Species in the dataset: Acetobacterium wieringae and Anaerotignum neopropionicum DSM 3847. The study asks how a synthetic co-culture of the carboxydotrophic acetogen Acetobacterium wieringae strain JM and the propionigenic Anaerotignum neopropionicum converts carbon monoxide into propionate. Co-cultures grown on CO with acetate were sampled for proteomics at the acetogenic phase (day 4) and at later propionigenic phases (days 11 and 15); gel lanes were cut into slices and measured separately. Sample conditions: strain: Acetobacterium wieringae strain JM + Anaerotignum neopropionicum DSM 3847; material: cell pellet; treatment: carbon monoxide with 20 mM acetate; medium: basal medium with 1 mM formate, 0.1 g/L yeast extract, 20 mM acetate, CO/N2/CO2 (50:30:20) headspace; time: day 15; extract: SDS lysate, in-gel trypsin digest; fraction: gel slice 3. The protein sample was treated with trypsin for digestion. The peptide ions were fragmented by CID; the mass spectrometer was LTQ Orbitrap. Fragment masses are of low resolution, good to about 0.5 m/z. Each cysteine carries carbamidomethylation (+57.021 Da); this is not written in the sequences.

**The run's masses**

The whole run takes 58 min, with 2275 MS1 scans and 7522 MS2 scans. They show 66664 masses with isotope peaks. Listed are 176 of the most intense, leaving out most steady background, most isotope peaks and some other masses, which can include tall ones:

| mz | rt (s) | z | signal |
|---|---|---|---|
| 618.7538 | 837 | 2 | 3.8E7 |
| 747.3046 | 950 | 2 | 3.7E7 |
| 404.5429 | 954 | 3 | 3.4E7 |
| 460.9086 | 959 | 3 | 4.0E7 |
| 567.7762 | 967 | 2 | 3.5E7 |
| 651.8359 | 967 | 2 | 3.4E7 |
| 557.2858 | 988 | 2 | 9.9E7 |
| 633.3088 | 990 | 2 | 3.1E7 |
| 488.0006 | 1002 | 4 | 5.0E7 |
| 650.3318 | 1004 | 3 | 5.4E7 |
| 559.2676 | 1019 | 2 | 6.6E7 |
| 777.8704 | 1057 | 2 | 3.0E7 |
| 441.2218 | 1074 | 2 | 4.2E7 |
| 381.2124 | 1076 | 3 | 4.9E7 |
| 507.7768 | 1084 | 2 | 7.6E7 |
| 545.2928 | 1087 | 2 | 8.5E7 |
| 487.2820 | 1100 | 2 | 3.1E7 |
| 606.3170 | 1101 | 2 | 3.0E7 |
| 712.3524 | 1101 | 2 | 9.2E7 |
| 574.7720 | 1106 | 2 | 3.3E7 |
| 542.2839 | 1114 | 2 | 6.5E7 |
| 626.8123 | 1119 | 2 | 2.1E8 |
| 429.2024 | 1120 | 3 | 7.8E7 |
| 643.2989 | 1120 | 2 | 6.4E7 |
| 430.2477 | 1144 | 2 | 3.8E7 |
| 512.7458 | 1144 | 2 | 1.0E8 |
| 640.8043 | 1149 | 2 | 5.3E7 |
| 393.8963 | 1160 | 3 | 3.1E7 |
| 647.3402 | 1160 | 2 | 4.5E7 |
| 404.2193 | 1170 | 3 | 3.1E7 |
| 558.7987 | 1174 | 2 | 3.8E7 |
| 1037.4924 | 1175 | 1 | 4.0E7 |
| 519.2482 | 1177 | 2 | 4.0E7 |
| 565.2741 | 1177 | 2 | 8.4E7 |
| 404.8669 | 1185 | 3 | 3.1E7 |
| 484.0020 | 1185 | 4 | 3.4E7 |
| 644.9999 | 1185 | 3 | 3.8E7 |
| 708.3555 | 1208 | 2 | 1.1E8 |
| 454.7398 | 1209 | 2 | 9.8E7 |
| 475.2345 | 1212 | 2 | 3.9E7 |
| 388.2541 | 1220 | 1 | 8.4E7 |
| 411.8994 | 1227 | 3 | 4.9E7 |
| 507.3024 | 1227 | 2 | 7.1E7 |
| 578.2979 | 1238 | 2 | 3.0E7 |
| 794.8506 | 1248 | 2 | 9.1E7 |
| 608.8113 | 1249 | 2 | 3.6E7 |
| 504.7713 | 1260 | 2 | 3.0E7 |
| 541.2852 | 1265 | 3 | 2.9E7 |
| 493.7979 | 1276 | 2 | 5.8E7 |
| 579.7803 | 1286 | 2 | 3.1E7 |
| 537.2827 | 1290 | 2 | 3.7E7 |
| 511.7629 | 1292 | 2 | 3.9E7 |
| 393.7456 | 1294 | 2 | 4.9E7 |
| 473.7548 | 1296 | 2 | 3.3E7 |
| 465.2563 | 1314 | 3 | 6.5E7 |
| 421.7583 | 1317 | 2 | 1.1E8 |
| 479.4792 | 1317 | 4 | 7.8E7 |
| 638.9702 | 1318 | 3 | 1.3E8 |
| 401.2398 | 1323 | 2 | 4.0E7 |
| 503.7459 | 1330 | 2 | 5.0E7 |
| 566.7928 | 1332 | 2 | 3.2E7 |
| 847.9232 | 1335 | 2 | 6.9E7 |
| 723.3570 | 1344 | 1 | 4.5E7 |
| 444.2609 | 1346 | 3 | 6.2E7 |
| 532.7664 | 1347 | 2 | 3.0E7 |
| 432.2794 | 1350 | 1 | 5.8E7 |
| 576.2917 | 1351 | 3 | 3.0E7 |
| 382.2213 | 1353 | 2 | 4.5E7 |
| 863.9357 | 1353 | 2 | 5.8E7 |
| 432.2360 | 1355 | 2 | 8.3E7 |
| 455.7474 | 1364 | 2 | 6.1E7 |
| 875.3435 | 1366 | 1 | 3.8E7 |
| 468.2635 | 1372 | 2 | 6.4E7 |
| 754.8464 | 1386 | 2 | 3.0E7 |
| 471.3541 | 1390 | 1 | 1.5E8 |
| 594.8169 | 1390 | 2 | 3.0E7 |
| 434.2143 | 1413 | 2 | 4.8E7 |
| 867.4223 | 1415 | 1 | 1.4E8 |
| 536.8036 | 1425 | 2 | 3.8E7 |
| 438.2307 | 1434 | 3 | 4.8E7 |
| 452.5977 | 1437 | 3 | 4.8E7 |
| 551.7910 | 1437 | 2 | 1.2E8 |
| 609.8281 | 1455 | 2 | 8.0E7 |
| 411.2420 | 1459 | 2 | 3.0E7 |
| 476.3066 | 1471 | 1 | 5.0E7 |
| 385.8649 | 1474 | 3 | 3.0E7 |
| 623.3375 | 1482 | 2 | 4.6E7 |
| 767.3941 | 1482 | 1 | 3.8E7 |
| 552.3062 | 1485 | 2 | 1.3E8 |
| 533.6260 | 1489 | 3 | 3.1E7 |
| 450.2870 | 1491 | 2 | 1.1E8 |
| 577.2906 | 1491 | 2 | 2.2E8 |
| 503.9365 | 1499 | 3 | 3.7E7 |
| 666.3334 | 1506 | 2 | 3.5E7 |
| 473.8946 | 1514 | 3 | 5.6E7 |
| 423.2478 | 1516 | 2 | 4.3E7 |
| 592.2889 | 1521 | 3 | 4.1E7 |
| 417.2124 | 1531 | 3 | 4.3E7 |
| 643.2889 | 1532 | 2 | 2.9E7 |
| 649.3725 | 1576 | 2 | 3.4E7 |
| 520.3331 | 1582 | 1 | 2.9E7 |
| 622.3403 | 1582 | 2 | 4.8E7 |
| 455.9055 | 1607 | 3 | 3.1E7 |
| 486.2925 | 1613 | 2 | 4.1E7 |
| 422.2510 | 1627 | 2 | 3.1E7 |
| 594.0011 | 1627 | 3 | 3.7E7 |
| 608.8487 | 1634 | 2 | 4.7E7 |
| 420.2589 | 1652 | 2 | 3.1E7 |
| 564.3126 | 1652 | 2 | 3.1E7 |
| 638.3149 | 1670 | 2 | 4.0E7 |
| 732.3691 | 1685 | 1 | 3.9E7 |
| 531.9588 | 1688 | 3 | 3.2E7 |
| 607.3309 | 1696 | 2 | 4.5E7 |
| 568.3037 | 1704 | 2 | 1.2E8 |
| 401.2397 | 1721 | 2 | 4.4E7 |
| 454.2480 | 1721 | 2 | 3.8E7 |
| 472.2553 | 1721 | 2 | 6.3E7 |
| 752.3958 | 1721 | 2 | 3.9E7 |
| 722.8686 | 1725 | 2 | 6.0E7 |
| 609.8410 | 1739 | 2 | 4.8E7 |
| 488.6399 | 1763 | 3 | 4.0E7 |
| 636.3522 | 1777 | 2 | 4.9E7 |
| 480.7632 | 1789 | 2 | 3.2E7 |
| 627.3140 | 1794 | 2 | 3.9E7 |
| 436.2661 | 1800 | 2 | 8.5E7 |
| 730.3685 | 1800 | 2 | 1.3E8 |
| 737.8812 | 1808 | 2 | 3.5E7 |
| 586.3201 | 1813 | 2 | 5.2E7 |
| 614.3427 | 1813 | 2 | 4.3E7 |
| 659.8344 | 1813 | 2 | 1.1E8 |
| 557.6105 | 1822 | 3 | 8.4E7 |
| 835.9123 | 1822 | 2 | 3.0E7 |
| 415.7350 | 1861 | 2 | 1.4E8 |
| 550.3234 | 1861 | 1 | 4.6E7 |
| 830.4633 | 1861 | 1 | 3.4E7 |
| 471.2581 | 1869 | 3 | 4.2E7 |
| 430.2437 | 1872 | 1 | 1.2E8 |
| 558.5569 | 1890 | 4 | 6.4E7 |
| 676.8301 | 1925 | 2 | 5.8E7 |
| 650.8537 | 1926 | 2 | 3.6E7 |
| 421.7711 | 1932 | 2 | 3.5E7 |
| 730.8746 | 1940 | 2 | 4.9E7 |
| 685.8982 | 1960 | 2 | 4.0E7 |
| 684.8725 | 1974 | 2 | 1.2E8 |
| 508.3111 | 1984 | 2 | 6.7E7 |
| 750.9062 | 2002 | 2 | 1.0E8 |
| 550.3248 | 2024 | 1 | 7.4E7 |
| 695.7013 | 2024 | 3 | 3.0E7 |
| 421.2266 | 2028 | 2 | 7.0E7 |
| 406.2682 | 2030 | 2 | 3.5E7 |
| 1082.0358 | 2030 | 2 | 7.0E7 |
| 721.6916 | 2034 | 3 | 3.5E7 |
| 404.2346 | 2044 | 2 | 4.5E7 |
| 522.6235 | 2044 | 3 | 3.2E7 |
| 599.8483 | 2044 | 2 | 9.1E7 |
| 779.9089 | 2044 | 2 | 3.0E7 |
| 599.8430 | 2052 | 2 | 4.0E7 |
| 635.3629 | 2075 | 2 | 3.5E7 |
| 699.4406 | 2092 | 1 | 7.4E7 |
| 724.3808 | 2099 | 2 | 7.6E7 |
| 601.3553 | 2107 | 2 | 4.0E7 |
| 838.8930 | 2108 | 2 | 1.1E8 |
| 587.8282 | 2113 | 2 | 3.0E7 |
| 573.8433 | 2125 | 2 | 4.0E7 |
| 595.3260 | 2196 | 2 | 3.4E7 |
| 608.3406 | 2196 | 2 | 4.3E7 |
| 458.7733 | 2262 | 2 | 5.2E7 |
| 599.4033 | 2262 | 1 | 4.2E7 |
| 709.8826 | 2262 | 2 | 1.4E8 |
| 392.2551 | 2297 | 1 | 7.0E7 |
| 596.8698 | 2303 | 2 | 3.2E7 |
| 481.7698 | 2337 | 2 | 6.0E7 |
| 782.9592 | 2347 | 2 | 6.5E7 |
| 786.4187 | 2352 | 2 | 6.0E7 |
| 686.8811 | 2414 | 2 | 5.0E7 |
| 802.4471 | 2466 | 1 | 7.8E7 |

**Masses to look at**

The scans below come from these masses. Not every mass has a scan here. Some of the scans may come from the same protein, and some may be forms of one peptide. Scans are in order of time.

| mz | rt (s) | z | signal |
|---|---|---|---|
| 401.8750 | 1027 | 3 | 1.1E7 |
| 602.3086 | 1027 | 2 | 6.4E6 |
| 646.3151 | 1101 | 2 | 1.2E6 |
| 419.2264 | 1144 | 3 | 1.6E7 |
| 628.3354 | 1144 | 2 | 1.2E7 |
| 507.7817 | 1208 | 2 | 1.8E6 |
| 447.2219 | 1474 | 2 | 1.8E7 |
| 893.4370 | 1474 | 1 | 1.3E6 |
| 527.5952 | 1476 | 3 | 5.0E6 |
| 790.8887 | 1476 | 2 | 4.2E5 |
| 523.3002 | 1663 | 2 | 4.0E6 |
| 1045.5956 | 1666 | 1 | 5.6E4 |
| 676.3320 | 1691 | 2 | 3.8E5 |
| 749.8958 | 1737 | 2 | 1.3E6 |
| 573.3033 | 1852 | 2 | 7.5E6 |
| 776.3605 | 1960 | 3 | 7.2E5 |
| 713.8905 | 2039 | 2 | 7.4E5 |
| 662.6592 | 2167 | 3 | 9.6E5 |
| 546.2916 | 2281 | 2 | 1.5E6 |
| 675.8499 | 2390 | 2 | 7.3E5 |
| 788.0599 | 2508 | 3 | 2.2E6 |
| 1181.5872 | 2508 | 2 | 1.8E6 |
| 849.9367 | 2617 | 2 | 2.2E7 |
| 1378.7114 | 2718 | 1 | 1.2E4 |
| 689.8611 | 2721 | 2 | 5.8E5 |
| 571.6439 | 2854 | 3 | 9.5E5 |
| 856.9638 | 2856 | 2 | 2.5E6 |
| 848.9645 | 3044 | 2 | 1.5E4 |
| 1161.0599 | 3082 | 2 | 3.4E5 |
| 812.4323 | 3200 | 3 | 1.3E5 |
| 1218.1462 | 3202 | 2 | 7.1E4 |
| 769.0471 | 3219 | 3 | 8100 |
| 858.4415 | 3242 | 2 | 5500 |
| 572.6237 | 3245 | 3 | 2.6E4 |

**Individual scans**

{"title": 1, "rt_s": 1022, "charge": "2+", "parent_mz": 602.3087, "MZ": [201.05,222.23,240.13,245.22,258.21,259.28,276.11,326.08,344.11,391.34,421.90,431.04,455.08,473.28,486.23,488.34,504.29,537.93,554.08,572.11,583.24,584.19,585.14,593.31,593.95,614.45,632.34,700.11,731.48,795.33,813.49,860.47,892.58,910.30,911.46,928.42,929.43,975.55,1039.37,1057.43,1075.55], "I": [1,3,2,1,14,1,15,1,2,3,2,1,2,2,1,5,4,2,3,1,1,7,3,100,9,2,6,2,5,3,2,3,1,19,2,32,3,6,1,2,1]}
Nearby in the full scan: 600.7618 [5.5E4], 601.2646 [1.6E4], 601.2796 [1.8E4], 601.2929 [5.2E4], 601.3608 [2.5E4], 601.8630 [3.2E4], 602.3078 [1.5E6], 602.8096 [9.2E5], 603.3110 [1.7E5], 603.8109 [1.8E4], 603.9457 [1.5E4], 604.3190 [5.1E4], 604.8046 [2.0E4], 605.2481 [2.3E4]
Best hit: EVDEVKIDEK (confidence 99%)
From: Iron-containing alcohol dehydrogenase (FXB42_01820, A0A5D0WWM4, Acetobacterium wieringae)
Fragment ions:
m/z 593.31: precursor-H2O++
m/z 928.42: b8
m/z 910.30: b8-H2O
m/z 276.11: y2
m/z 258.21: y2-H2O
m/z 975.55: y8
m/z 632.34: y5
m/z 488.34: y8++
m/z 731.48: y6
m/z 504.29: y4
m/z 795.33: b7-H2O
m/z 860.47: y7
m/z 929.43: b8 isotope
m/z 391.34: y3
m/z 1057.43: b9

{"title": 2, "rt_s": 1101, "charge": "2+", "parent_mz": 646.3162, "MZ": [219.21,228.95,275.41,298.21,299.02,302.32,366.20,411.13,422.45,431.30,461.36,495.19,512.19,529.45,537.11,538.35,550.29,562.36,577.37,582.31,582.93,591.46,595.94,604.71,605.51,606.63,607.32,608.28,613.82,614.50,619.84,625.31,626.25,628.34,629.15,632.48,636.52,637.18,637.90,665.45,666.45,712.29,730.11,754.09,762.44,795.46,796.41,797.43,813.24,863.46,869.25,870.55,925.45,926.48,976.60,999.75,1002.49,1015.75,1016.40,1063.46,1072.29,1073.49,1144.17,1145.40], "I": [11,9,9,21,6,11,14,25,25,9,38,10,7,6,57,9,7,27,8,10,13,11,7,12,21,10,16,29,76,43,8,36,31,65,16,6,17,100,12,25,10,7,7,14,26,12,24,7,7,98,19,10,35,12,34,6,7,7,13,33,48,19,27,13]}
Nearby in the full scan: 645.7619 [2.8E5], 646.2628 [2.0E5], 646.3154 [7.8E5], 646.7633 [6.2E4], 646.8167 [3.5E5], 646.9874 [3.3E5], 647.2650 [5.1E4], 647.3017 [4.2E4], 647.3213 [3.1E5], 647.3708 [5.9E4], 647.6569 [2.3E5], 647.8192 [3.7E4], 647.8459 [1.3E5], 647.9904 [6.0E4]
Best hit: NNSITISTGNDR (confidence 99%)
From: AbrB/MazE/SpoVT family DNA-binding domain-containing protein (FXB42_07865, A0A5D0WN64, Acetobacterium wieringae)
Fragment ions:
m/z 637.18: precursor-H2O++
m/z 863.46: y8
m/z 461.36: y4
m/z 625.31: b6-H2O
m/z 976.60: y9
m/z 1063.46: y10
m/z 562.36: y5
m/z 762.44: y7
m/z 298.21: b3-H2O
m/z 870.55: b9-H2O
m/z 512.19: b5-H2O
m/z 712.29: b7-H2O
m/z 1002.49: b10
m/z 632.48: y6-NH3

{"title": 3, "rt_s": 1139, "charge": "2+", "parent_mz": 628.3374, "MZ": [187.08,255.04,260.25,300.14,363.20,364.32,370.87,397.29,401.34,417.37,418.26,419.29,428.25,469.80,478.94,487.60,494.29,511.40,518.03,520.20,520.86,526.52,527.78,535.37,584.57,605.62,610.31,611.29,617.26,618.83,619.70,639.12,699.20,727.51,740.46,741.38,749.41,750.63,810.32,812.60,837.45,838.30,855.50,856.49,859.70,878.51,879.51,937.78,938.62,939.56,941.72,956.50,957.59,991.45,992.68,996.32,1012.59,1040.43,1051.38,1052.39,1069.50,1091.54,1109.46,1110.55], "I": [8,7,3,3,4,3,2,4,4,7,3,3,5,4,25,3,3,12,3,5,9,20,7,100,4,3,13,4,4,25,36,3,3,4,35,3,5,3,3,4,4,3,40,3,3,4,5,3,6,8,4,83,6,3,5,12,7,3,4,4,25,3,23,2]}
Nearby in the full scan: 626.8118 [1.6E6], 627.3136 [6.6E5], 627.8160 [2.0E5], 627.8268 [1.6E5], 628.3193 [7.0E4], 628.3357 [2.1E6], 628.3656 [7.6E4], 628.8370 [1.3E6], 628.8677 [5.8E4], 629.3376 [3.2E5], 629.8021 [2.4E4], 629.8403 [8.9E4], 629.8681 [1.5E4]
Best hit: SVITDTQNHIK (confidence 99%)
From: Iron-containing alcohol dehydrogenase (FXB42_01820, A0A5D0WWM4, Acetobacterium wieringae)
Fragment ions:
m/z 535.37: y9++
m/z 956.50: y8
m/z 855.50: y7
m/z 619.70: precursor-H2O++
m/z 740.46: y6
m/z 1069.50: y9
m/z 478.94: y8++
m/z 1109.46: b10
m/z 526.52: y9-H2O++
m/z 996.32: b9
m/z 511.40: y4
m/z 187.08: b2
m/z 957.59: y8 isotope
m/z 401.34: b4
m/z 837.45: y7-H2O
m/z 727.51: b7-H2O
m/z 397.29: y3
m/z 617.26: b6
m/z 856.49: y7 isotope
m/z 741.38: y6 isotope
m/z 300.14: b3
m/z 1091.54: b10-H2O
m/z 260.25: y2
m/z 838.30: y7-H2O isotope
m/z 494.29: y4-NH3
m/z 1110.55: b10 isotope

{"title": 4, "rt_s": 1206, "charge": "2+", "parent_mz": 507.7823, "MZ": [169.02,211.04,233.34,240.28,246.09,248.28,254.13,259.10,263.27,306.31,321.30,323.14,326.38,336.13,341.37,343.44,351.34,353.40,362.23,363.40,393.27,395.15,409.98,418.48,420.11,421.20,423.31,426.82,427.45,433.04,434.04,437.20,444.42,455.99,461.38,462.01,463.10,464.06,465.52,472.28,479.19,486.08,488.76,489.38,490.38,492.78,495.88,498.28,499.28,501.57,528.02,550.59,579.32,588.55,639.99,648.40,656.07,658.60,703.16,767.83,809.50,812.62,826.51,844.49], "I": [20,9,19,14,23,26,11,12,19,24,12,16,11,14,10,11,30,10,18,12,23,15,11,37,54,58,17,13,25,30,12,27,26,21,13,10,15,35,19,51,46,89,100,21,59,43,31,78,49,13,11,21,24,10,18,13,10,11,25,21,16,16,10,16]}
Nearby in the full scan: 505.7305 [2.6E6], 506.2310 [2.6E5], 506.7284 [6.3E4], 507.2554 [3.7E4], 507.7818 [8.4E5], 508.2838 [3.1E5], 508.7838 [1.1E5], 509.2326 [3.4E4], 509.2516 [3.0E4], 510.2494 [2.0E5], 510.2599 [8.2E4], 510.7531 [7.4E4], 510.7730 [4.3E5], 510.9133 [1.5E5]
Best hit: VAEGAVELAR (confidence 95%)
From: phosphoenolpyruvate--glycerone phosphotransferase (dhaM_1, A0A1F2PMS7, Acetobacterium wieringae)
Fragment ions:
m/z 246.09: y2
m/z 844.49: y8

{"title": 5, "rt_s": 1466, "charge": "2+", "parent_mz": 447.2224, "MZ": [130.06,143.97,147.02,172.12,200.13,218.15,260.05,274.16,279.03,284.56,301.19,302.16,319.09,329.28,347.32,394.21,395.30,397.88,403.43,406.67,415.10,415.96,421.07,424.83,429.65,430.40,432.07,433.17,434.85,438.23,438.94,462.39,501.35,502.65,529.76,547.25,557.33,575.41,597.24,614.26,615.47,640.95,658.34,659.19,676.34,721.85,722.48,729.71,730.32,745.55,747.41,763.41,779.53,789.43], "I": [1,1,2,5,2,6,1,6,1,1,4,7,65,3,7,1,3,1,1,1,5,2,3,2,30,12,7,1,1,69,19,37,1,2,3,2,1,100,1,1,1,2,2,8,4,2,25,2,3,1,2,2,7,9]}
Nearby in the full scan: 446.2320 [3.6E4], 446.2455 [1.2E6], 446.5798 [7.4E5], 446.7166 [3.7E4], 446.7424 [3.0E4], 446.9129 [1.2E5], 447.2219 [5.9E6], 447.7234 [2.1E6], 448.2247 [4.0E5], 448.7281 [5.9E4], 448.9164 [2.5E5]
Best hit: NGFLDEAK (confidence 99%)
From: Iron-containing alcohol dehydrogenase (FXB42_01820, A0A5D0WWM4, Acetobacterium wieringae)
Fragment ions:
m/z 575.41: y5
m/z 438.23: precursor-H2O++
m/z 319.09: b3
m/z 462.39: y4
m/z 722.48: y6
m/z 659.19: b6-NH3
m/z 779.53: y7
m/z 302.16: b3-NH3
m/z 347.32: y3
m/z 218.15: y2
m/z 172.12: b2
m/z 676.34: b6
m/z 301.19: b3-H2O
m/z 329.28: y3-H2O
m/z 730.32: b7-NH3
m/z 747.41: b7
m/z 147.02: y1
m/z 547.25: b5

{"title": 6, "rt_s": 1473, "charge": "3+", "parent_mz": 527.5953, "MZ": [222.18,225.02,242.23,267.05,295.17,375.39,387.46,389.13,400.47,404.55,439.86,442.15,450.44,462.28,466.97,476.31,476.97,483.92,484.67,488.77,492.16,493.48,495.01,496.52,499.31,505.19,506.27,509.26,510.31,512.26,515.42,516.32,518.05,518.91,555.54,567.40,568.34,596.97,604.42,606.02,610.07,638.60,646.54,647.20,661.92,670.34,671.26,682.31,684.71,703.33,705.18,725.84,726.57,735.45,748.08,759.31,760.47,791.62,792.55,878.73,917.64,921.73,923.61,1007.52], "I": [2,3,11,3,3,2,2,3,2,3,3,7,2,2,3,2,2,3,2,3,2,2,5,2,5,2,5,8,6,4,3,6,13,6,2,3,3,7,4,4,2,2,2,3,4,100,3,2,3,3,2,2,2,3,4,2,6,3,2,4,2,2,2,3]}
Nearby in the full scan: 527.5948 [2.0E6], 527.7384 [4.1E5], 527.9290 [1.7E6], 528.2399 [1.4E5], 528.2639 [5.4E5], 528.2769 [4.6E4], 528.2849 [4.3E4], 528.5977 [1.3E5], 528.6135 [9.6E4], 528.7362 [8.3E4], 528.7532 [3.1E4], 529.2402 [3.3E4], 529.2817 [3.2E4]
Best hit: LQFGKEPVDYNDR (confidence 99%)
From: Chemotaxis protein CheW (cheW_2, A0A1F2PGC1, Acetobacterium wieringae)
Fragment ions:
m/z 670.34: y11++
m/z 242.23: b2
m/z 596.97: y10++
m/z 567.40: y4
m/z 439.86: y7++
m/z 1007.52: y8
m/z 682.31: y5
m/z 450.44: b8++

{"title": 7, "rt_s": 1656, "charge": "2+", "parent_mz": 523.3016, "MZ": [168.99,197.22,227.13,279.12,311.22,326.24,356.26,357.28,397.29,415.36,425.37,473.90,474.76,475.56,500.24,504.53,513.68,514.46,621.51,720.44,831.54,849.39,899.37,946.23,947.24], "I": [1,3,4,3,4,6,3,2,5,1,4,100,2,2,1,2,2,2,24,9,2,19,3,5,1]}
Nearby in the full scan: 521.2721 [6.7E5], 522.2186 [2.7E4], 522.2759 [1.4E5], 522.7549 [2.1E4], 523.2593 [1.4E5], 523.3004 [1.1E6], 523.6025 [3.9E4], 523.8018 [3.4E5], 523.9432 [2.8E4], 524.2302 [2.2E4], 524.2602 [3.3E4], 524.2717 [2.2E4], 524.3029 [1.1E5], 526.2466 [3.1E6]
Best hit: VPEVPTYIK (confidence 99%)
From: Chemotaxis protein CheW (cheW_2, A0A1F2PGC1, Acetobacterium wieringae)
Fragment ions:
m/z 473.90: y8++
m/z 621.51: y5
m/z 849.39: y7
m/z 720.44: y6
m/z 326.24: b3
m/z 397.29: a4
m/z 311.22: y5++
m/z 197.22: b2
m/z 899.37: b8
m/z 514.46: precursor-H2O++
m/z 504.53: b5-H2O
m/z 831.54: y7-H2O

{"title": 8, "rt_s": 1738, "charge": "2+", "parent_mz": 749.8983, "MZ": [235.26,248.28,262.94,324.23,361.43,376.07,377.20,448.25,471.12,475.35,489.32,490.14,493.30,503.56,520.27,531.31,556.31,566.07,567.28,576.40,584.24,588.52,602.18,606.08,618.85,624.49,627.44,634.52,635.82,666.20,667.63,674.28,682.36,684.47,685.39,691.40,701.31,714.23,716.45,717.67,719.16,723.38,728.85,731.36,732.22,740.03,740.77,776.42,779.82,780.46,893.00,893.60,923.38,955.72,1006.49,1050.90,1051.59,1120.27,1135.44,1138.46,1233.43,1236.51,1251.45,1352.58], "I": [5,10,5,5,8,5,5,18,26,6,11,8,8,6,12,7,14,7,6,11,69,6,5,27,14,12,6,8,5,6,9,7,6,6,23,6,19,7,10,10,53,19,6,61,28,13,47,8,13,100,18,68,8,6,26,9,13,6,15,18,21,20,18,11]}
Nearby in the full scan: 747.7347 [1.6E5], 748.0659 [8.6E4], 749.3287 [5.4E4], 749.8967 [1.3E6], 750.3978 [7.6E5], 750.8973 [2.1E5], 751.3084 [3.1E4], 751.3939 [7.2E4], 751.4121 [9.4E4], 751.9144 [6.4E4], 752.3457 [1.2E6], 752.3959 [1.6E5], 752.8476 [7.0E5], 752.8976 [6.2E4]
Best hit: YVTEIIGM(ox)QSITK (confidence 99%)
From: Chemotaxis protein CheW (cheW_2, A0A1F2PGC1, Acetobacterium wieringae)
Fragment ions:
m/z 780.46: y7
m/z 893.60: y8
m/z 719.16: b6
m/z 740.77: precursor-H2O++
m/z 606.08: b5
m/z 1006.49: y9
m/z 1233.43: b11-H2O
m/z 1236.51: y11
m/z 701.31: b6-H2O
m/z 723.38: y6
m/z 448.25: y4
m/z 1251.45: b11
m/z 1138.46: b10
m/z 1135.44: y10
m/z 618.85: y11++
m/z 1051.59: b9
m/z 1352.58: b12
m/z 576.40: y5
m/z 248.28: y2
m/z 923.38: b8
m/z 493.30: b4
m/z 776.42: b7
m/z 1120.27: b10-H2O
m/z 691.40: a6
m/z 262.94: b2
m/z 235.26: a2

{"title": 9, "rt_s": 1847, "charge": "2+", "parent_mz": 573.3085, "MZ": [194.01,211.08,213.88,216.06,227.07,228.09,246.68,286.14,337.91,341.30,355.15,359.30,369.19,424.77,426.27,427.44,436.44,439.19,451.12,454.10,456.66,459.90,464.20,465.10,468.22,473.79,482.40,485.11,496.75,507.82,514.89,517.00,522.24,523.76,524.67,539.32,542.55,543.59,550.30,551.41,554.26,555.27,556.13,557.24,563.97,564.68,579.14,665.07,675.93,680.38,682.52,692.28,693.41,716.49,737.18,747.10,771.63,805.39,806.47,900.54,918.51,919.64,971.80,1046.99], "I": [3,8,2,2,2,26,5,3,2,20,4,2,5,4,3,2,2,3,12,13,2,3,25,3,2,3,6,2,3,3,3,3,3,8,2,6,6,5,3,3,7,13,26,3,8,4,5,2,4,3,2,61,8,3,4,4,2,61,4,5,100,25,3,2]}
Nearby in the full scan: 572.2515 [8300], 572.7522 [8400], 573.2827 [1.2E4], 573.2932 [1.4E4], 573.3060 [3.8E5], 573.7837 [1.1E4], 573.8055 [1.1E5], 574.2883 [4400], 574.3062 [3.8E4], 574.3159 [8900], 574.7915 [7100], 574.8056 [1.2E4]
Best hit: VQLLLDCER (confidence 90%)
From: Chemotaxis protein CheW (cheW_2, A0A1F2PGC1, Acetobacterium wieringae)
Fragment ions:
m/z 918.51: y7
m/z 805.39: y6
m/z 692.28: y5
m/z 228.09: b2
m/z 464.20: y3
m/z 919.64: y7 isotope
m/z 341.30: b3
m/z 454.10: b4
m/z 693.41: y5 isotope
m/z 523.76: y8++
m/z 211.08: b2-NH3
m/z 579.14: y4
m/z 900.54: y7-H2O
m/z 806.47: y6 isotope
m/z 426.27: a4
m/z 465.10: y3 isotope
m/z 550.30: b5-NH3
m/z 286.14: y2-H2O
m/z 682.52: b6

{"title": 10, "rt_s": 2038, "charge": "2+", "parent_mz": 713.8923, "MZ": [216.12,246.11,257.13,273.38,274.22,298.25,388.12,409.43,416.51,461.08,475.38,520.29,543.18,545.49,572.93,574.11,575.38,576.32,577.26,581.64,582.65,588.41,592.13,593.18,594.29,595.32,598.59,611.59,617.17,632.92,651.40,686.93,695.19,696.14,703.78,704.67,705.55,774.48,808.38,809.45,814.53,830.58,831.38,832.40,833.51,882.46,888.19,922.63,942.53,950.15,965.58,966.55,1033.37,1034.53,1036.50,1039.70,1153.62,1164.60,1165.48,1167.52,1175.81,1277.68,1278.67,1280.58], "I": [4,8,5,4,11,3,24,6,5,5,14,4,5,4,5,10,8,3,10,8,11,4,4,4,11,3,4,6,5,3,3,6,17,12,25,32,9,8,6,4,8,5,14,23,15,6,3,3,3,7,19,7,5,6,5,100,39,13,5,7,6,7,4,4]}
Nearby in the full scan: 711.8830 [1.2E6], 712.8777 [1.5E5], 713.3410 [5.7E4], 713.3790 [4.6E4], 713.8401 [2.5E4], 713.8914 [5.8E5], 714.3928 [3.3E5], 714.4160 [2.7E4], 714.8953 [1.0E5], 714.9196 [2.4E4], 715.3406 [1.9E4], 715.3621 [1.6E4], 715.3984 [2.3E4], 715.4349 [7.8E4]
Best hit: CLNPQVGIEGVIK (confidence 99%)
From: AraC family transcriptional regulator (ACWI_06910, A0A1F2PMI0, Acetobacterium wieringae)
Fragment ions:
m/z 1039.70: y10
m/z 1153.62: y11
m/z 704.67: precursor-H2O++
m/z 388.12: b3
m/z 695.19: b6-NH3
m/z 274.22: b2
m/z 577.26: y11++
m/z 814.53: y8
m/z 246.11: a2
m/z 1167.52: b11
m/z 882.46: b8
m/z 520.29: y10++
m/z 545.49: y5
m/z 1280.58: b12
m/z 942.53: y9

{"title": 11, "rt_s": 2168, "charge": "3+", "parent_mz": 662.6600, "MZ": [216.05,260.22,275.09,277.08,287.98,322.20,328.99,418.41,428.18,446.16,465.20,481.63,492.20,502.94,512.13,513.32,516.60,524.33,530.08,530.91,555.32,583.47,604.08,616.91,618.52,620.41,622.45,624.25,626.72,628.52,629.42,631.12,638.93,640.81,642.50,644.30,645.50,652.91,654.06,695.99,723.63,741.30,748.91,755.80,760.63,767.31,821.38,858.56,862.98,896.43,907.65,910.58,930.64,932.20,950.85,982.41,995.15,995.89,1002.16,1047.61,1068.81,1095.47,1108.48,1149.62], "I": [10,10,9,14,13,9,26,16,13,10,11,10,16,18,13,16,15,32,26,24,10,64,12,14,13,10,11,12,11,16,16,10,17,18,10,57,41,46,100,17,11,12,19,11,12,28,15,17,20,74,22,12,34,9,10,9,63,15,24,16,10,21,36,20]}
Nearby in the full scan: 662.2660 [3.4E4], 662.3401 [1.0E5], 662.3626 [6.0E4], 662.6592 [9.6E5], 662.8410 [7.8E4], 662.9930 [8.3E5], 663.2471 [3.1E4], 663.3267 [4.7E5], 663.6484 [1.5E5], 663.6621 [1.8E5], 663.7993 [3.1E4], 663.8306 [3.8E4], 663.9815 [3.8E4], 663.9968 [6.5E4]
Best hit: not identified

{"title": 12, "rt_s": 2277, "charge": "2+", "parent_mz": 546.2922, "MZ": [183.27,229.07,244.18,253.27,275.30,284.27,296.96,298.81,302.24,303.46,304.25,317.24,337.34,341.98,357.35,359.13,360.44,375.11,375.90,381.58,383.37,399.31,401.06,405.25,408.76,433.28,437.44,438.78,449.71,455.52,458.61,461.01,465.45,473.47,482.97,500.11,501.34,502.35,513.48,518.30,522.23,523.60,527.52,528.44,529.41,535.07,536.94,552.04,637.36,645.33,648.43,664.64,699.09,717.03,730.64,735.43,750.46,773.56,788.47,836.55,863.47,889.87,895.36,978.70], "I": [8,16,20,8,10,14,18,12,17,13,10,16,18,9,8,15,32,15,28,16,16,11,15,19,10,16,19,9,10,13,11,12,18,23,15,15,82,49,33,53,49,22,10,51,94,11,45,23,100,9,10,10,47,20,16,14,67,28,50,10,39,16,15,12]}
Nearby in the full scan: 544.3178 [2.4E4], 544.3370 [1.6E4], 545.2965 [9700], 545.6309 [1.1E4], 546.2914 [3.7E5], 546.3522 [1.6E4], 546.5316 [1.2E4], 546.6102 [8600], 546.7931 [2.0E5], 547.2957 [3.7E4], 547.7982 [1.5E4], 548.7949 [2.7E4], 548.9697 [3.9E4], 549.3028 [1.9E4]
Best hit: EVLLDFAER (confidence 99%)
From: Translation initiation factor IF-3 (infC, A0A5D0WIA2, Acetobacterium wieringae)
Fragment ions:
m/z 637.36: y5
m/z 750.46: y6
m/z 788.47: b7
m/z 522.23: y4
m/z 536.94: precursor-H2O++
m/z 863.47: y7
m/z 375.90: y6++
m/z 229.07: b2
m/z 375.11: y3

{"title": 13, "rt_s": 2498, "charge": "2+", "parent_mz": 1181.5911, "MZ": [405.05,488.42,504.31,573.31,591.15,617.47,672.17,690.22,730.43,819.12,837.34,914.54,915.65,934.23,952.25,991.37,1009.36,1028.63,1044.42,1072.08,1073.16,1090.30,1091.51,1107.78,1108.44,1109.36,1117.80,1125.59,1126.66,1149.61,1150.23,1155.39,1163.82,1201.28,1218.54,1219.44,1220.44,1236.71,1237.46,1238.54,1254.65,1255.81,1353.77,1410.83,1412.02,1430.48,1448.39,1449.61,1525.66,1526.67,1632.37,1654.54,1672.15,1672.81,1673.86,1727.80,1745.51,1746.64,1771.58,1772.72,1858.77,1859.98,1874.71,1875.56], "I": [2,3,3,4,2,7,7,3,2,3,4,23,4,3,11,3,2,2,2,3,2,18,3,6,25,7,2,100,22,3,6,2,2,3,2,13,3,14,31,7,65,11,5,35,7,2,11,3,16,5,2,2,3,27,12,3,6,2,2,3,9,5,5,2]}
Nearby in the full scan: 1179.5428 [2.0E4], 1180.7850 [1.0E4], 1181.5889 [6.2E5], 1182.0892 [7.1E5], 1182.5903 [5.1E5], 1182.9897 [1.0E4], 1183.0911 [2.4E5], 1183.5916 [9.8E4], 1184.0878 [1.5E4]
Best hit: AGM(ox)EVSVFDGVEPNPSIETVIR (confidence 99%)
From: Iron-containing alcohol dehydrogenase (FXB42_01820, A0A5D0WWM4, Acetobacterium wieringae)
Fragment ions:
m/z 1125.59: y10
m/z 1254.65: y11
m/z 1410.83: y13
m/z 1237.46: b12
m/z 1672.81: y15
m/z 1108.44: b11
m/z 914.54: y8
m/z 1126.66: y10 isotope
m/z 1090.30: b11-H2O
m/z 1525.66: y14
m/z 1236.71: y11-H2O
m/z 1219.44: b12-H2O
m/z 1673.86: y15 isotope
m/z 1255.81: y11 isotope
m/z 952.25: b9
m/z 1448.39: b14
m/z 1858.77: y17
m/z 672.17: b7-H2O
m/z 1238.54: b12 isotope
m/z 1412.02: y13 isotope
m/z 1109.36: b11 isotope
m/z 617.47: y5
m/z 1526.67: y14 isotope
m/z 1874.71: b18
m/z 1353.77: y12
m/z 915.65: y8 isotope
m/z 837.34: b8
m/z 573.31: b6-H2O
m/z 991.37: b10-H2O
m/z 1220.44: b12-H2O isotope
m/z 504.31: b5
m/z 690.22: b7
m/z 819.12: b8-H2O
m/z 1727.80: b17-H2O
m/z 934.23: b9-H2O
m/z 488.42: y4
m/z 730.43: y6
m/z 1009.36: b10
m/z 1875.56: b18 isotope
m/z 591.15: b6
m/z 1028.63: y9
m/z 1430.48: b14-H2O
m/z 405.05: b4

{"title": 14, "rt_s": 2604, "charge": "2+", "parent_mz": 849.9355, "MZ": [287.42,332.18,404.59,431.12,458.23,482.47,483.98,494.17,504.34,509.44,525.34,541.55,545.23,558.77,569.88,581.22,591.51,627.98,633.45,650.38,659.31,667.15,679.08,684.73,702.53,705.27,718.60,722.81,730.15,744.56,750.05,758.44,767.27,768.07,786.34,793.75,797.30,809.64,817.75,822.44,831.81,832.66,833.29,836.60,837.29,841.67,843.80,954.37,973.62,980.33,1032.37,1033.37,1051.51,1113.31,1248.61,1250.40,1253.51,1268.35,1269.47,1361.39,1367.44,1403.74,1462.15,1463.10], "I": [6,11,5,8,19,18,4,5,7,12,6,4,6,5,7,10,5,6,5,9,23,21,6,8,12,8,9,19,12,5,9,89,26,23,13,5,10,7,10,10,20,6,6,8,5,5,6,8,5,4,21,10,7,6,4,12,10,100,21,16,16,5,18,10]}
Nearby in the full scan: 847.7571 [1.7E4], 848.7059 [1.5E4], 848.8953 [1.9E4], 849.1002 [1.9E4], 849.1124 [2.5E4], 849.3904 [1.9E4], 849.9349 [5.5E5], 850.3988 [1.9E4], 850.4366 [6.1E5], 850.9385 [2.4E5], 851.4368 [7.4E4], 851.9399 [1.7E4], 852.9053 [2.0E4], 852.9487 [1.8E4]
Best hit: FIAVPSTSGTASEITAF (confidence 70%)
From: Iron-containing alcohol dehydrogenase (FXB42_01820, A0A5D0WWM4, Acetobacterium wieringae), if the peptide is right
Fragment ions:
m/z 1268.35: y13
m/z 667.15: y6
m/z 1032.37: b11
m/z 1269.47: y13 isotope
m/z 1367.44: y14
m/z 1361.39: b14
m/z 1250.40: y13-H2O
m/z 332.18: b3
m/z 1033.37: b11 isotope
m/z 431.12: b4
m/z 1248.61: b13

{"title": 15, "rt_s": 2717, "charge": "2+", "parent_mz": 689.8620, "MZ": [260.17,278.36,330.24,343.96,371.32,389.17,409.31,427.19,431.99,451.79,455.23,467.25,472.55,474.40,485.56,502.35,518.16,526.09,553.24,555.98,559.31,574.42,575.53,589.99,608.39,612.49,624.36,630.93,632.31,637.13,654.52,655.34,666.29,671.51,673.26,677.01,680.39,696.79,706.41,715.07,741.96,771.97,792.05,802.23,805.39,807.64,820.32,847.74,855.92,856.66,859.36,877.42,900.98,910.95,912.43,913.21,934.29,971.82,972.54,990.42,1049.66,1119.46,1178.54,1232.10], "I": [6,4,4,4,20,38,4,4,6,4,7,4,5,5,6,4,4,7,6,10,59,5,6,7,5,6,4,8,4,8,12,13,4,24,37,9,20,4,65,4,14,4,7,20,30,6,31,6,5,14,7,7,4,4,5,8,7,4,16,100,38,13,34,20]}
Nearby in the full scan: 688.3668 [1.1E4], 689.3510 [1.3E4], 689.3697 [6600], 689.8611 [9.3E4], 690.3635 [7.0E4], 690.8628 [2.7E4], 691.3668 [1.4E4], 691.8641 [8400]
Best hit: SLEDEVFGIEIK (confidence 99%)
From: Chemotaxis protein CheW (cheW_2, A0A1F2PGC1, Acetobacterium wieringae)
Fragment ions:
m/z 990.42: b9
m/z 706.41: y6
m/z 559.31: y5
m/z 389.17: y3
m/z 1049.66: y9
m/z 673.26: b6
m/z 1178.54: y10
m/z 820.32: b7
m/z 805.39: y7
m/z 802.23: b7-H2O
m/z 972.54: b9-H2O
m/z 655.34: b6-H2O
m/z 1119.46: b10
m/z 859.36: b8-H2O
m/z 877.42: b8
m/z 260.17: y2
m/z 427.19: b4-H2O
m/z 502.35: y4
m/z 330.24: b3

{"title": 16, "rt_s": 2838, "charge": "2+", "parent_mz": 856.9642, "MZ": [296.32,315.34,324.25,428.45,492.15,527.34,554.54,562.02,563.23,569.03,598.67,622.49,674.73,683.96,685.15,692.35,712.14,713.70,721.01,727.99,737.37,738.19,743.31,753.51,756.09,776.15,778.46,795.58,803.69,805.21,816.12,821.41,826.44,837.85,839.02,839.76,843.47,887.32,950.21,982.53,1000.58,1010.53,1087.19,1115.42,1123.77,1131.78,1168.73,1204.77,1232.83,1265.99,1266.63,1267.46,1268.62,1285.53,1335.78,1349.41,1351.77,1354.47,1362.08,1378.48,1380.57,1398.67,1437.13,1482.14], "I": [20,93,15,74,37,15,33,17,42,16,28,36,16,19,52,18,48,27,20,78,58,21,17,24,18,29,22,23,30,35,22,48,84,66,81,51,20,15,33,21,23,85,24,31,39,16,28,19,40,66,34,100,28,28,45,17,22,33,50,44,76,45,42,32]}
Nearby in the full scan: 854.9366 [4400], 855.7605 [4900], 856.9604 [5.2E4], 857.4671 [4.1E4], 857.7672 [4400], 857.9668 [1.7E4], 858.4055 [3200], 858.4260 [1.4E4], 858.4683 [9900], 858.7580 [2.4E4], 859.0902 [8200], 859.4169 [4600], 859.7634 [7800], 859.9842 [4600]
Best hit: EM(ox)TPDIALLDAVIPAK (confidence 99%)
From: Iron-containing alcohol dehydrogenase (FXB42_01820, A0A5D0WWM4, Acetobacterium wieringae)
Fragment ions:
m/z 315.34: y3
m/z 1010.53: y10
m/z 826.44: y8
m/z 428.45: y4
m/z 1398.67: b13
m/z 1335.78: y13
m/z 1437.13: y14
m/z 1123.77: y11
m/z 1115.42: b10
m/z 1285.53: b12
m/z 1000.58: b9
m/z 982.53: b9-H2O
m/z 527.34: y5
m/z 887.32: b8

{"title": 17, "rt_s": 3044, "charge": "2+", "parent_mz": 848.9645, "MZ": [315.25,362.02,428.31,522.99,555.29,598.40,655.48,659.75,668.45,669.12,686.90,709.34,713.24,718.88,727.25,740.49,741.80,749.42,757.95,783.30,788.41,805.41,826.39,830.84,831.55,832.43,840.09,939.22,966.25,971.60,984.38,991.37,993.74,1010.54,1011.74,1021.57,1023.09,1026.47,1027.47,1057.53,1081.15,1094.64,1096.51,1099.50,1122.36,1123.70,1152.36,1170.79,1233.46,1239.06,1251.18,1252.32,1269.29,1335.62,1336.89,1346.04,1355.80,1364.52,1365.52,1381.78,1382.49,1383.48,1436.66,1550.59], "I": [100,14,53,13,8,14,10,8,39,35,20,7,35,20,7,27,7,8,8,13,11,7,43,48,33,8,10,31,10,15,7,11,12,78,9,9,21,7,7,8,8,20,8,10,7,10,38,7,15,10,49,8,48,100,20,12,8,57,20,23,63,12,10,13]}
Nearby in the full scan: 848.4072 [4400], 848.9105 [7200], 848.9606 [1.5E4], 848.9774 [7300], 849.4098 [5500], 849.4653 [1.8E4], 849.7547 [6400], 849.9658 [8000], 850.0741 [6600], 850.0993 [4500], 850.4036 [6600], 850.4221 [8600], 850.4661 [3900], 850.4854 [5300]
Compared with scan 16, this peptide measures about 16.00 Da lighter. The peaks in common include that scan's y3, y4, y8, y10, y11, y13 and y14. Moved by the same mass: scan 16's b9 to 984.38, b10 to 1099.50, b12 to 1269.29, b13 to 1382.49.
Best hit: EMTPDIALLDAVIPAK (confidence 99%)
From: Iron-containing alcohol dehydrogenase (FXB42_01820, A0A5D0WWM4, Acetobacterium wieringae)
Fragment ions:
m/z 1335.62: y13
m/z 315.25: y3
m/z 1010.54: y10
m/z 1382.49: b13
m/z 1364.52: b13-H2O
m/z 428.31: y4
m/z 1269.29: b12
m/z 826.39: y8
m/z 668.45: y13++
m/z 1152.36: b11-H2O
m/z 669.12: b6-H2O
m/z 713.24: y7
m/z 939.22: y9
m/z 718.88: y14++
m/z 686.90: b6
m/z 1365.52: b13-H2O isotope
m/z 598.40: y6
m/z 362.02: b3
m/z 1550.59: b15
m/z 1383.48: b13 isotope
m/z 966.25: b9-H2O
m/z 1436.66: y14
m/z 840.09: precursor-H2O++
m/z 1123.70: y11
m/z 1099.50: b10
m/z 757.95: b7
m/z 984.38: b9

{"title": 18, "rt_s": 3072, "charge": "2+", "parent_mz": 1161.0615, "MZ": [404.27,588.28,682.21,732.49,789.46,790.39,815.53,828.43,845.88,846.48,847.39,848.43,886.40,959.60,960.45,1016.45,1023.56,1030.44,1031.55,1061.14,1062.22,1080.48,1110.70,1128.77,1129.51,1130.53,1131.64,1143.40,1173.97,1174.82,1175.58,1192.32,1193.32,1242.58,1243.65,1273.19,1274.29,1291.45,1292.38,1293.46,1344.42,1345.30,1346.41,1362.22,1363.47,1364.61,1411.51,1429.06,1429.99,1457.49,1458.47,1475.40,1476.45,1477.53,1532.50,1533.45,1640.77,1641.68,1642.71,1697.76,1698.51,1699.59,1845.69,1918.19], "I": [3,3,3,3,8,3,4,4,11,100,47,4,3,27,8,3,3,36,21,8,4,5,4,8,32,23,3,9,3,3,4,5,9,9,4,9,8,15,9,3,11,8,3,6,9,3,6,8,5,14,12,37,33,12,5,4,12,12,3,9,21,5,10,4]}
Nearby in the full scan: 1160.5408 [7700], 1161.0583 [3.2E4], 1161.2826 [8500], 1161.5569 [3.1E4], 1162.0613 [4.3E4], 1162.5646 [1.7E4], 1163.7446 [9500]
Best hit: EM(ox)AEFGPDWIVAIGGGSALDAAK (confidence 99%)
From: Iron-containing alcohol dehydrogenase (FXB42_01820, A0A5D0WWM4, Acetobacterium wieringae)
Fragment ions:
m/z 846.48: y10
m/z 847.39: y10 isotope
m/z 1475.40: b13
m/z 1030.44: y12
m/z 1476.45: b13 isotope
m/z 1129.51: y13
m/z 959.60: y11
m/z 1130.53: y13 isotope
m/z 1031.55: y12 isotope
m/z 1291.45: b11
m/z 1457.49: b13-H2O
m/z 1641.68: y17 isotope
m/z 1458.47: b13-H2O isotope
m/z 1640.77: y17
m/z 1344.42: b12-H2O
m/z 1242.58: y14
m/z 1292.38: b11 isotope
m/z 1697.76: y18
m/z 789.46: y9
m/z 1345.30: b12-H2O isotope
m/z 960.45: y11 isotope
m/z 1532.50: b14
m/z 1192.32: b10
m/z 1243.65: y14 isotope
m/z 828.43: y10-H2O
m/z 1533.45: b14 isotope
m/z 588.28: y6
m/z 404.27: y4
m/z 790.39: y9 isotope

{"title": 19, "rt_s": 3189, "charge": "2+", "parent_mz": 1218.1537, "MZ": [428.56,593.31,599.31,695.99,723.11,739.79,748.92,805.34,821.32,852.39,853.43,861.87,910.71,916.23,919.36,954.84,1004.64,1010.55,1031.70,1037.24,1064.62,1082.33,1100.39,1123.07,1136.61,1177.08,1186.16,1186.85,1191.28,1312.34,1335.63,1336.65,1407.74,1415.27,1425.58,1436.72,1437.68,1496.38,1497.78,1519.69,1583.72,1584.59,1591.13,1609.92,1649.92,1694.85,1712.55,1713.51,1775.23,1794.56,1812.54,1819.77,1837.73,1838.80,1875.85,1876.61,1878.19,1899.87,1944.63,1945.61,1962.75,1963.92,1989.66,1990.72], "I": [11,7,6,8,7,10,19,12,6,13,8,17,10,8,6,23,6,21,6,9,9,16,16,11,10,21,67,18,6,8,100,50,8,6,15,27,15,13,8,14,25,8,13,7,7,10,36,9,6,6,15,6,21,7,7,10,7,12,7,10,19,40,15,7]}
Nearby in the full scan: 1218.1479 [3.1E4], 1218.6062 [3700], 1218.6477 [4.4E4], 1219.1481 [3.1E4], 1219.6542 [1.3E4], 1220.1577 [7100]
Against scan 16, this peptide measures about 722.38 Da heavier. Shared peaks include scan 16's y10, y13 and y14. Shifted by that mass: scan 16's b10 to 1837.73 (b16 here).
Best hit: YPLVSYEM(ox)TPDIALLDAVIPAK (confidence 90%)
From: Iron-containing alcohol dehydrogenase (FXB42_01820, A0A5D0WWM4, Acetobacterium wieringae)
Fragment ions:
m/z 1335.63: y13
m/z 1336.65: y13 isotope
m/z 1712.55: y16
m/z 1436.72: y14
m/z 1583.72: y15
m/z 1010.55: y10
m/z 1837.73: b16
m/z 1962.75: y18
m/z 1082.33: b9-H2O
m/z 1100.39: b9
m/z 1425.58: b12
m/z 1989.66: b18-H2O
m/z 1437.68: y14 isotope
m/z 852.39: b7
m/z 1496.38: b13
m/z 1136.61: y21++
m/z 1694.85: y16-H2O or a15
m/z 1713.51: y16 isotope
m/z 853.43: b7 isotope
m/z 1312.34: b11
m/z 1584.59: y15 isotope
m/z 1990.72: b18-H2O isotope
m/z 1875.85: y17
m/z 1838.80: b16 isotope
m/z 723.11: b6
m/z 1031.70: y19++
m/z 1819.77: b16-H2O

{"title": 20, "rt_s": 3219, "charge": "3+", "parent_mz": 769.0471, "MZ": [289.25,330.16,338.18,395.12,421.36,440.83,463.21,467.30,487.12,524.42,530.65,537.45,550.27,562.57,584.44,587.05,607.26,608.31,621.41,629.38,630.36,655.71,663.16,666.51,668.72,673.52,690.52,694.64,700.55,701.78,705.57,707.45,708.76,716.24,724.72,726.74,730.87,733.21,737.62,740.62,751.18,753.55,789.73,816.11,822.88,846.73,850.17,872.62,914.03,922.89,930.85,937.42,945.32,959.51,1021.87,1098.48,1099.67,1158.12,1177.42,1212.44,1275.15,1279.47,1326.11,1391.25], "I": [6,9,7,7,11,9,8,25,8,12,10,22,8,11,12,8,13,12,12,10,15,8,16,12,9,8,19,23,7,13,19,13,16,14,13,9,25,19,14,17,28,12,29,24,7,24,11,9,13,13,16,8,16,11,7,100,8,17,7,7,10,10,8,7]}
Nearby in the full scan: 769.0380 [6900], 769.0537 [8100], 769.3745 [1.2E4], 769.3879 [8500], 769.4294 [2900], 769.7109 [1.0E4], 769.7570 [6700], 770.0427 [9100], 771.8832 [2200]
Best hit: EMAEFGPDWIVAIGGGSALDAAK (confidence 90%)
From: Iron-containing alcohol dehydrogenase (FXB42_01820, A0A5D0WWM4, Acetobacterium wieringae)
Fragment ions:
m/z 816.11: b16++
m/z 922.89: y19++
m/z 959.51: y11
m/z 629.38: b11-H2O++
m/z 395.12: y9++
m/z 338.18: y7++
m/z 289.25: y3

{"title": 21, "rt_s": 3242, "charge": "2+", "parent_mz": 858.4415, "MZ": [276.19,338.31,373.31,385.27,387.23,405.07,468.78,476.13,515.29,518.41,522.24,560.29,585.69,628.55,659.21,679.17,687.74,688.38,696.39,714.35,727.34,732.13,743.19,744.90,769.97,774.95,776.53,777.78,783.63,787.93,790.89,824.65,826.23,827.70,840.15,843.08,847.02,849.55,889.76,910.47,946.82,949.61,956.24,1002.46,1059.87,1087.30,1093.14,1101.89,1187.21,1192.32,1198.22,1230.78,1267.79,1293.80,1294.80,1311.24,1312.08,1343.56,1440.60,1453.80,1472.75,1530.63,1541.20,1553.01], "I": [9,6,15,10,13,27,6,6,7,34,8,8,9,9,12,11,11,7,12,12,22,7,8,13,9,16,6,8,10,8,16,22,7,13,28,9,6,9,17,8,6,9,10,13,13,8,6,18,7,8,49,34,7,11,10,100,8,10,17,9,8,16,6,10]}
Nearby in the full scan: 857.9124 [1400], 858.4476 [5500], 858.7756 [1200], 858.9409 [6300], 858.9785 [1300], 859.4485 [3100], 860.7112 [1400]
Best hit: NEEIEVIEELLEEK (confidence 90%)
From: Chemotaxis protein CheW (cheW_2, A0A1F2PGC1, Acetobacterium wieringae)
Fragment ions:
m/z 1230.78: y10
m/z 518.41: y4
m/z 405.07: y3
m/z 1101.89: y9
m/z 1440.60: b12
m/z 889.76: y7
m/z 373.31: b3
m/z 387.23: y3-H2O
m/z 1002.46: y8
m/z 827.70: b7
m/z 714.35: b6
m/z 696.39: b6-H2O
m/z 1293.80: b11-H2O
m/z 1343.56: y11
m/z 1294.80: b11-H2O isotope
m/z 849.55: precursor-H2O++
m/z 276.19: y2
m/z 1472.75: y12

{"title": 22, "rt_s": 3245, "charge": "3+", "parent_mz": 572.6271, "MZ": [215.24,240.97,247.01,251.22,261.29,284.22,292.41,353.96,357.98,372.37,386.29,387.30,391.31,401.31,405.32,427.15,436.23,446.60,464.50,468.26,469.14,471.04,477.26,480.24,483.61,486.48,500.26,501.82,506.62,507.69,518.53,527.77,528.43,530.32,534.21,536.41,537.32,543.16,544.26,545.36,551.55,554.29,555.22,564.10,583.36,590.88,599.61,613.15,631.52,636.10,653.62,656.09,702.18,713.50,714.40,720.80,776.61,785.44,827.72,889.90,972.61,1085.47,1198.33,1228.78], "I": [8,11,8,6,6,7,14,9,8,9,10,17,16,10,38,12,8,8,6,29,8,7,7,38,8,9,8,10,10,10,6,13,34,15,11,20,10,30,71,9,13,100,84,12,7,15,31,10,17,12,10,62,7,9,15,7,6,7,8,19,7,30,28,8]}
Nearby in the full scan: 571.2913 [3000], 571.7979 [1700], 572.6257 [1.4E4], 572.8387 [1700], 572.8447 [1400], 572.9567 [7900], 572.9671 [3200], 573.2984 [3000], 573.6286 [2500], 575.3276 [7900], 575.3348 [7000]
Same neutral mass as scan 21, in a different charge state and at about the same time. Recurring here: that scan's b6, y3 and y4.
Best hit: NEEIEVIEELLEEK (confidence 99%)
From: Chemotaxis protein CheW (cheW_2, A0A1F2PGC1, Acetobacterium wieringae)
Fragment ions:
m/z 656.09: b11++
m/z 405.32: y3
m/z 599.61: b10++
m/z 1085.47: b9
m/z 468.26: b4-H2O
m/z 631.52: y5
m/z 387.30: y3-H2O
m/z 590.88: b10-H2O++
m/z 714.40: b6
m/z 551.55: y9++
m/z 501.82: y8++
m/z 486.48: b4
m/z 500.26: y4-H2O
m/z 469.14: b4-H2O isotope
m/z 436.23: y7-H2O++
m/z 785.44: b13++
m/z 720.80: b12++
m/z 518.53: y4
m/z 776.61: b13-H2O++

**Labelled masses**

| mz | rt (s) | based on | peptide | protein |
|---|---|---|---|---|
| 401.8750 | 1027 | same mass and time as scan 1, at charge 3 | EVDEVKIDEK | Iron-containing alcohol dehydrogenase (A0A5D0WWM4) |
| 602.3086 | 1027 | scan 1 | EVDEVKIDEK | Iron-containing alcohol dehydrogenase (A0A5D0WWM4) |
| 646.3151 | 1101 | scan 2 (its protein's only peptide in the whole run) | NNSITISTGNDR | AbrB/MazE/SpoVT family DNA-binding domain-containing protein (A0A5D0WN64) (rests on one peptide) |
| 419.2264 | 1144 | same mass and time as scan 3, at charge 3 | SVITDTQNHIK | Iron-containing alcohol dehydrogenase (A0A5D0WWM4) |
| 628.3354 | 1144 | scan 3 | SVITDTQNHIK | Iron-containing alcohol dehydrogenase (A0A5D0WWM4) |
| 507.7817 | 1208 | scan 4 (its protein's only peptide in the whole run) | VAEGAVELAR | phosphoenolpyruvate--glycerone phosphotransferase (A0A1F2PMS7) (rests on one peptide) |
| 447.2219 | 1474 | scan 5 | NGFLDEAK | Iron-containing alcohol dehydrogenase (A0A5D0WWM4) |
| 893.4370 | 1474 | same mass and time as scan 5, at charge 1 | NGFLDEAK | Iron-containing alcohol dehydrogenase (A0A5D0WWM4) |
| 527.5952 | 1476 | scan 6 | LQFGKEPVDYNDR | Chemotaxis protein CheW (A0A1F2PGC1) |
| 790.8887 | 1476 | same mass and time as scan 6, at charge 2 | LQFGKEPVDYNDR | Chemotaxis protein CheW (A0A1F2PGC1) |
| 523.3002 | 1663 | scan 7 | VPEVPTYIK | Chemotaxis protein CheW (A0A1F2PGC1) |
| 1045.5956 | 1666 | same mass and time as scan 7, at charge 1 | VPEVPTYIK | Chemotaxis protein CheW (A0A1F2PGC1) |
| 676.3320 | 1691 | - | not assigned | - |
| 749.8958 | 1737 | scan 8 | YVTEIIGM(ox)QSITK | Chemotaxis protein CheW (A0A1F2PGC1) |
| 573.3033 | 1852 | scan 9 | VQLLLDCER | Chemotaxis protein CheW (A0A1F2PGC1) |
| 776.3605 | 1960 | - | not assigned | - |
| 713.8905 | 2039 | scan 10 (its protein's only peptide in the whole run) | CLNPQVGIEGVIK | AraC family transcriptional regulator (A0A1F2PMI0) (rests on one peptide) |
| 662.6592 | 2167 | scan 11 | not assigned | - |
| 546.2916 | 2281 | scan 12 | EVLLDFAER | infC |
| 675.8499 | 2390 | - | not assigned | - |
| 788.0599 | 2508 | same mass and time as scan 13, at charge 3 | AGM(ox)EVSVFDGVEPNPSIETVIR | Iron-containing alcohol dehydrogenase (A0A5D0WWM4) |
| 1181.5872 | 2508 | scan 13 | AGM(ox)EVSVFDGVEPNPSIETVIR | Iron-containing alcohol dehydrogenase (A0A5D0WWM4) |
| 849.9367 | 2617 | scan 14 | FIAVPSTSGTASEITAF (uncertain) | Iron-containing alcohol dehydrogenase (A0A5D0WWM4), if the peptide is right |
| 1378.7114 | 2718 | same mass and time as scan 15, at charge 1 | SLEDEVFGIEIK | Chemotaxis protein CheW (A0A1F2PGC1) |
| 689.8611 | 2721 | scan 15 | SLEDEVFGIEIK | Chemotaxis protein CheW (A0A1F2PGC1) |
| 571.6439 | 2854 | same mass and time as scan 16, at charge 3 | EM(ox)TPDIALLDAVIPAK | Iron-containing alcohol dehydrogenase (A0A5D0WWM4) |
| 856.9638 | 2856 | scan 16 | EM(ox)TPDIALLDAVIPAK | Iron-containing alcohol dehydrogenase (A0A5D0WWM4) |
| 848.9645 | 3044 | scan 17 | EMTPDIALLDAVIPAK | Iron-containing alcohol dehydrogenase (A0A5D0WWM4) |
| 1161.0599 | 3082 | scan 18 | EM(ox)AEFGPDWIVAIGGGSALDAAK | Iron-containing alcohol dehydrogenase (A0A5D0WWM4) |
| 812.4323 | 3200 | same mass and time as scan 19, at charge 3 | YPLVSYEM(ox)TPDIALLDAVIPAK | Iron-containing alcohol dehydrogenase (A0A5D0WWM4) |
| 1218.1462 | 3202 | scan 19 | YPLVSYEM(ox)TPDIALLDAVIPAK | Iron-containing alcohol dehydrogenase (A0A5D0WWM4) |
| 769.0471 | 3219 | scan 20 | EMAEFGPDWIVAIGGGSALDAAK | Iron-containing alcohol dehydrogenase (A0A5D0WWM4) |
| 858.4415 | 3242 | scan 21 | NEEIEVIEELLEEK | Chemotaxis protein CheW (A0A1F2PGC1) |
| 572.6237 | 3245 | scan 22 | NEEIEVIEELLEEK | Chemotaxis protein CheW (A0A1F2PGC1) |

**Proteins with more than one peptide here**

- Scans 1, 3, 5, 13, 16, 17, 18, 19 and 20: 7 peptides of Iron-containing alcohol dehydrogenase (FXB42_01820, A0A5D0WWM4, Acetobacterium wieringae). These scans cover residues 42-49, 55-76, 80-102, 149-181 and 329-338 of its 385 residues. Scan 14 may belong here too.
- Scans 6, 7, 8, 9, 15, 21 and 22: 6 peptides of Chemotaxis protein CheW (cheW_2, A0A1F2PGC1, Acetobacterium wieringae). These scans cover residues 24-57, 74-86, 142-150 and 154-167 of its 167 residues.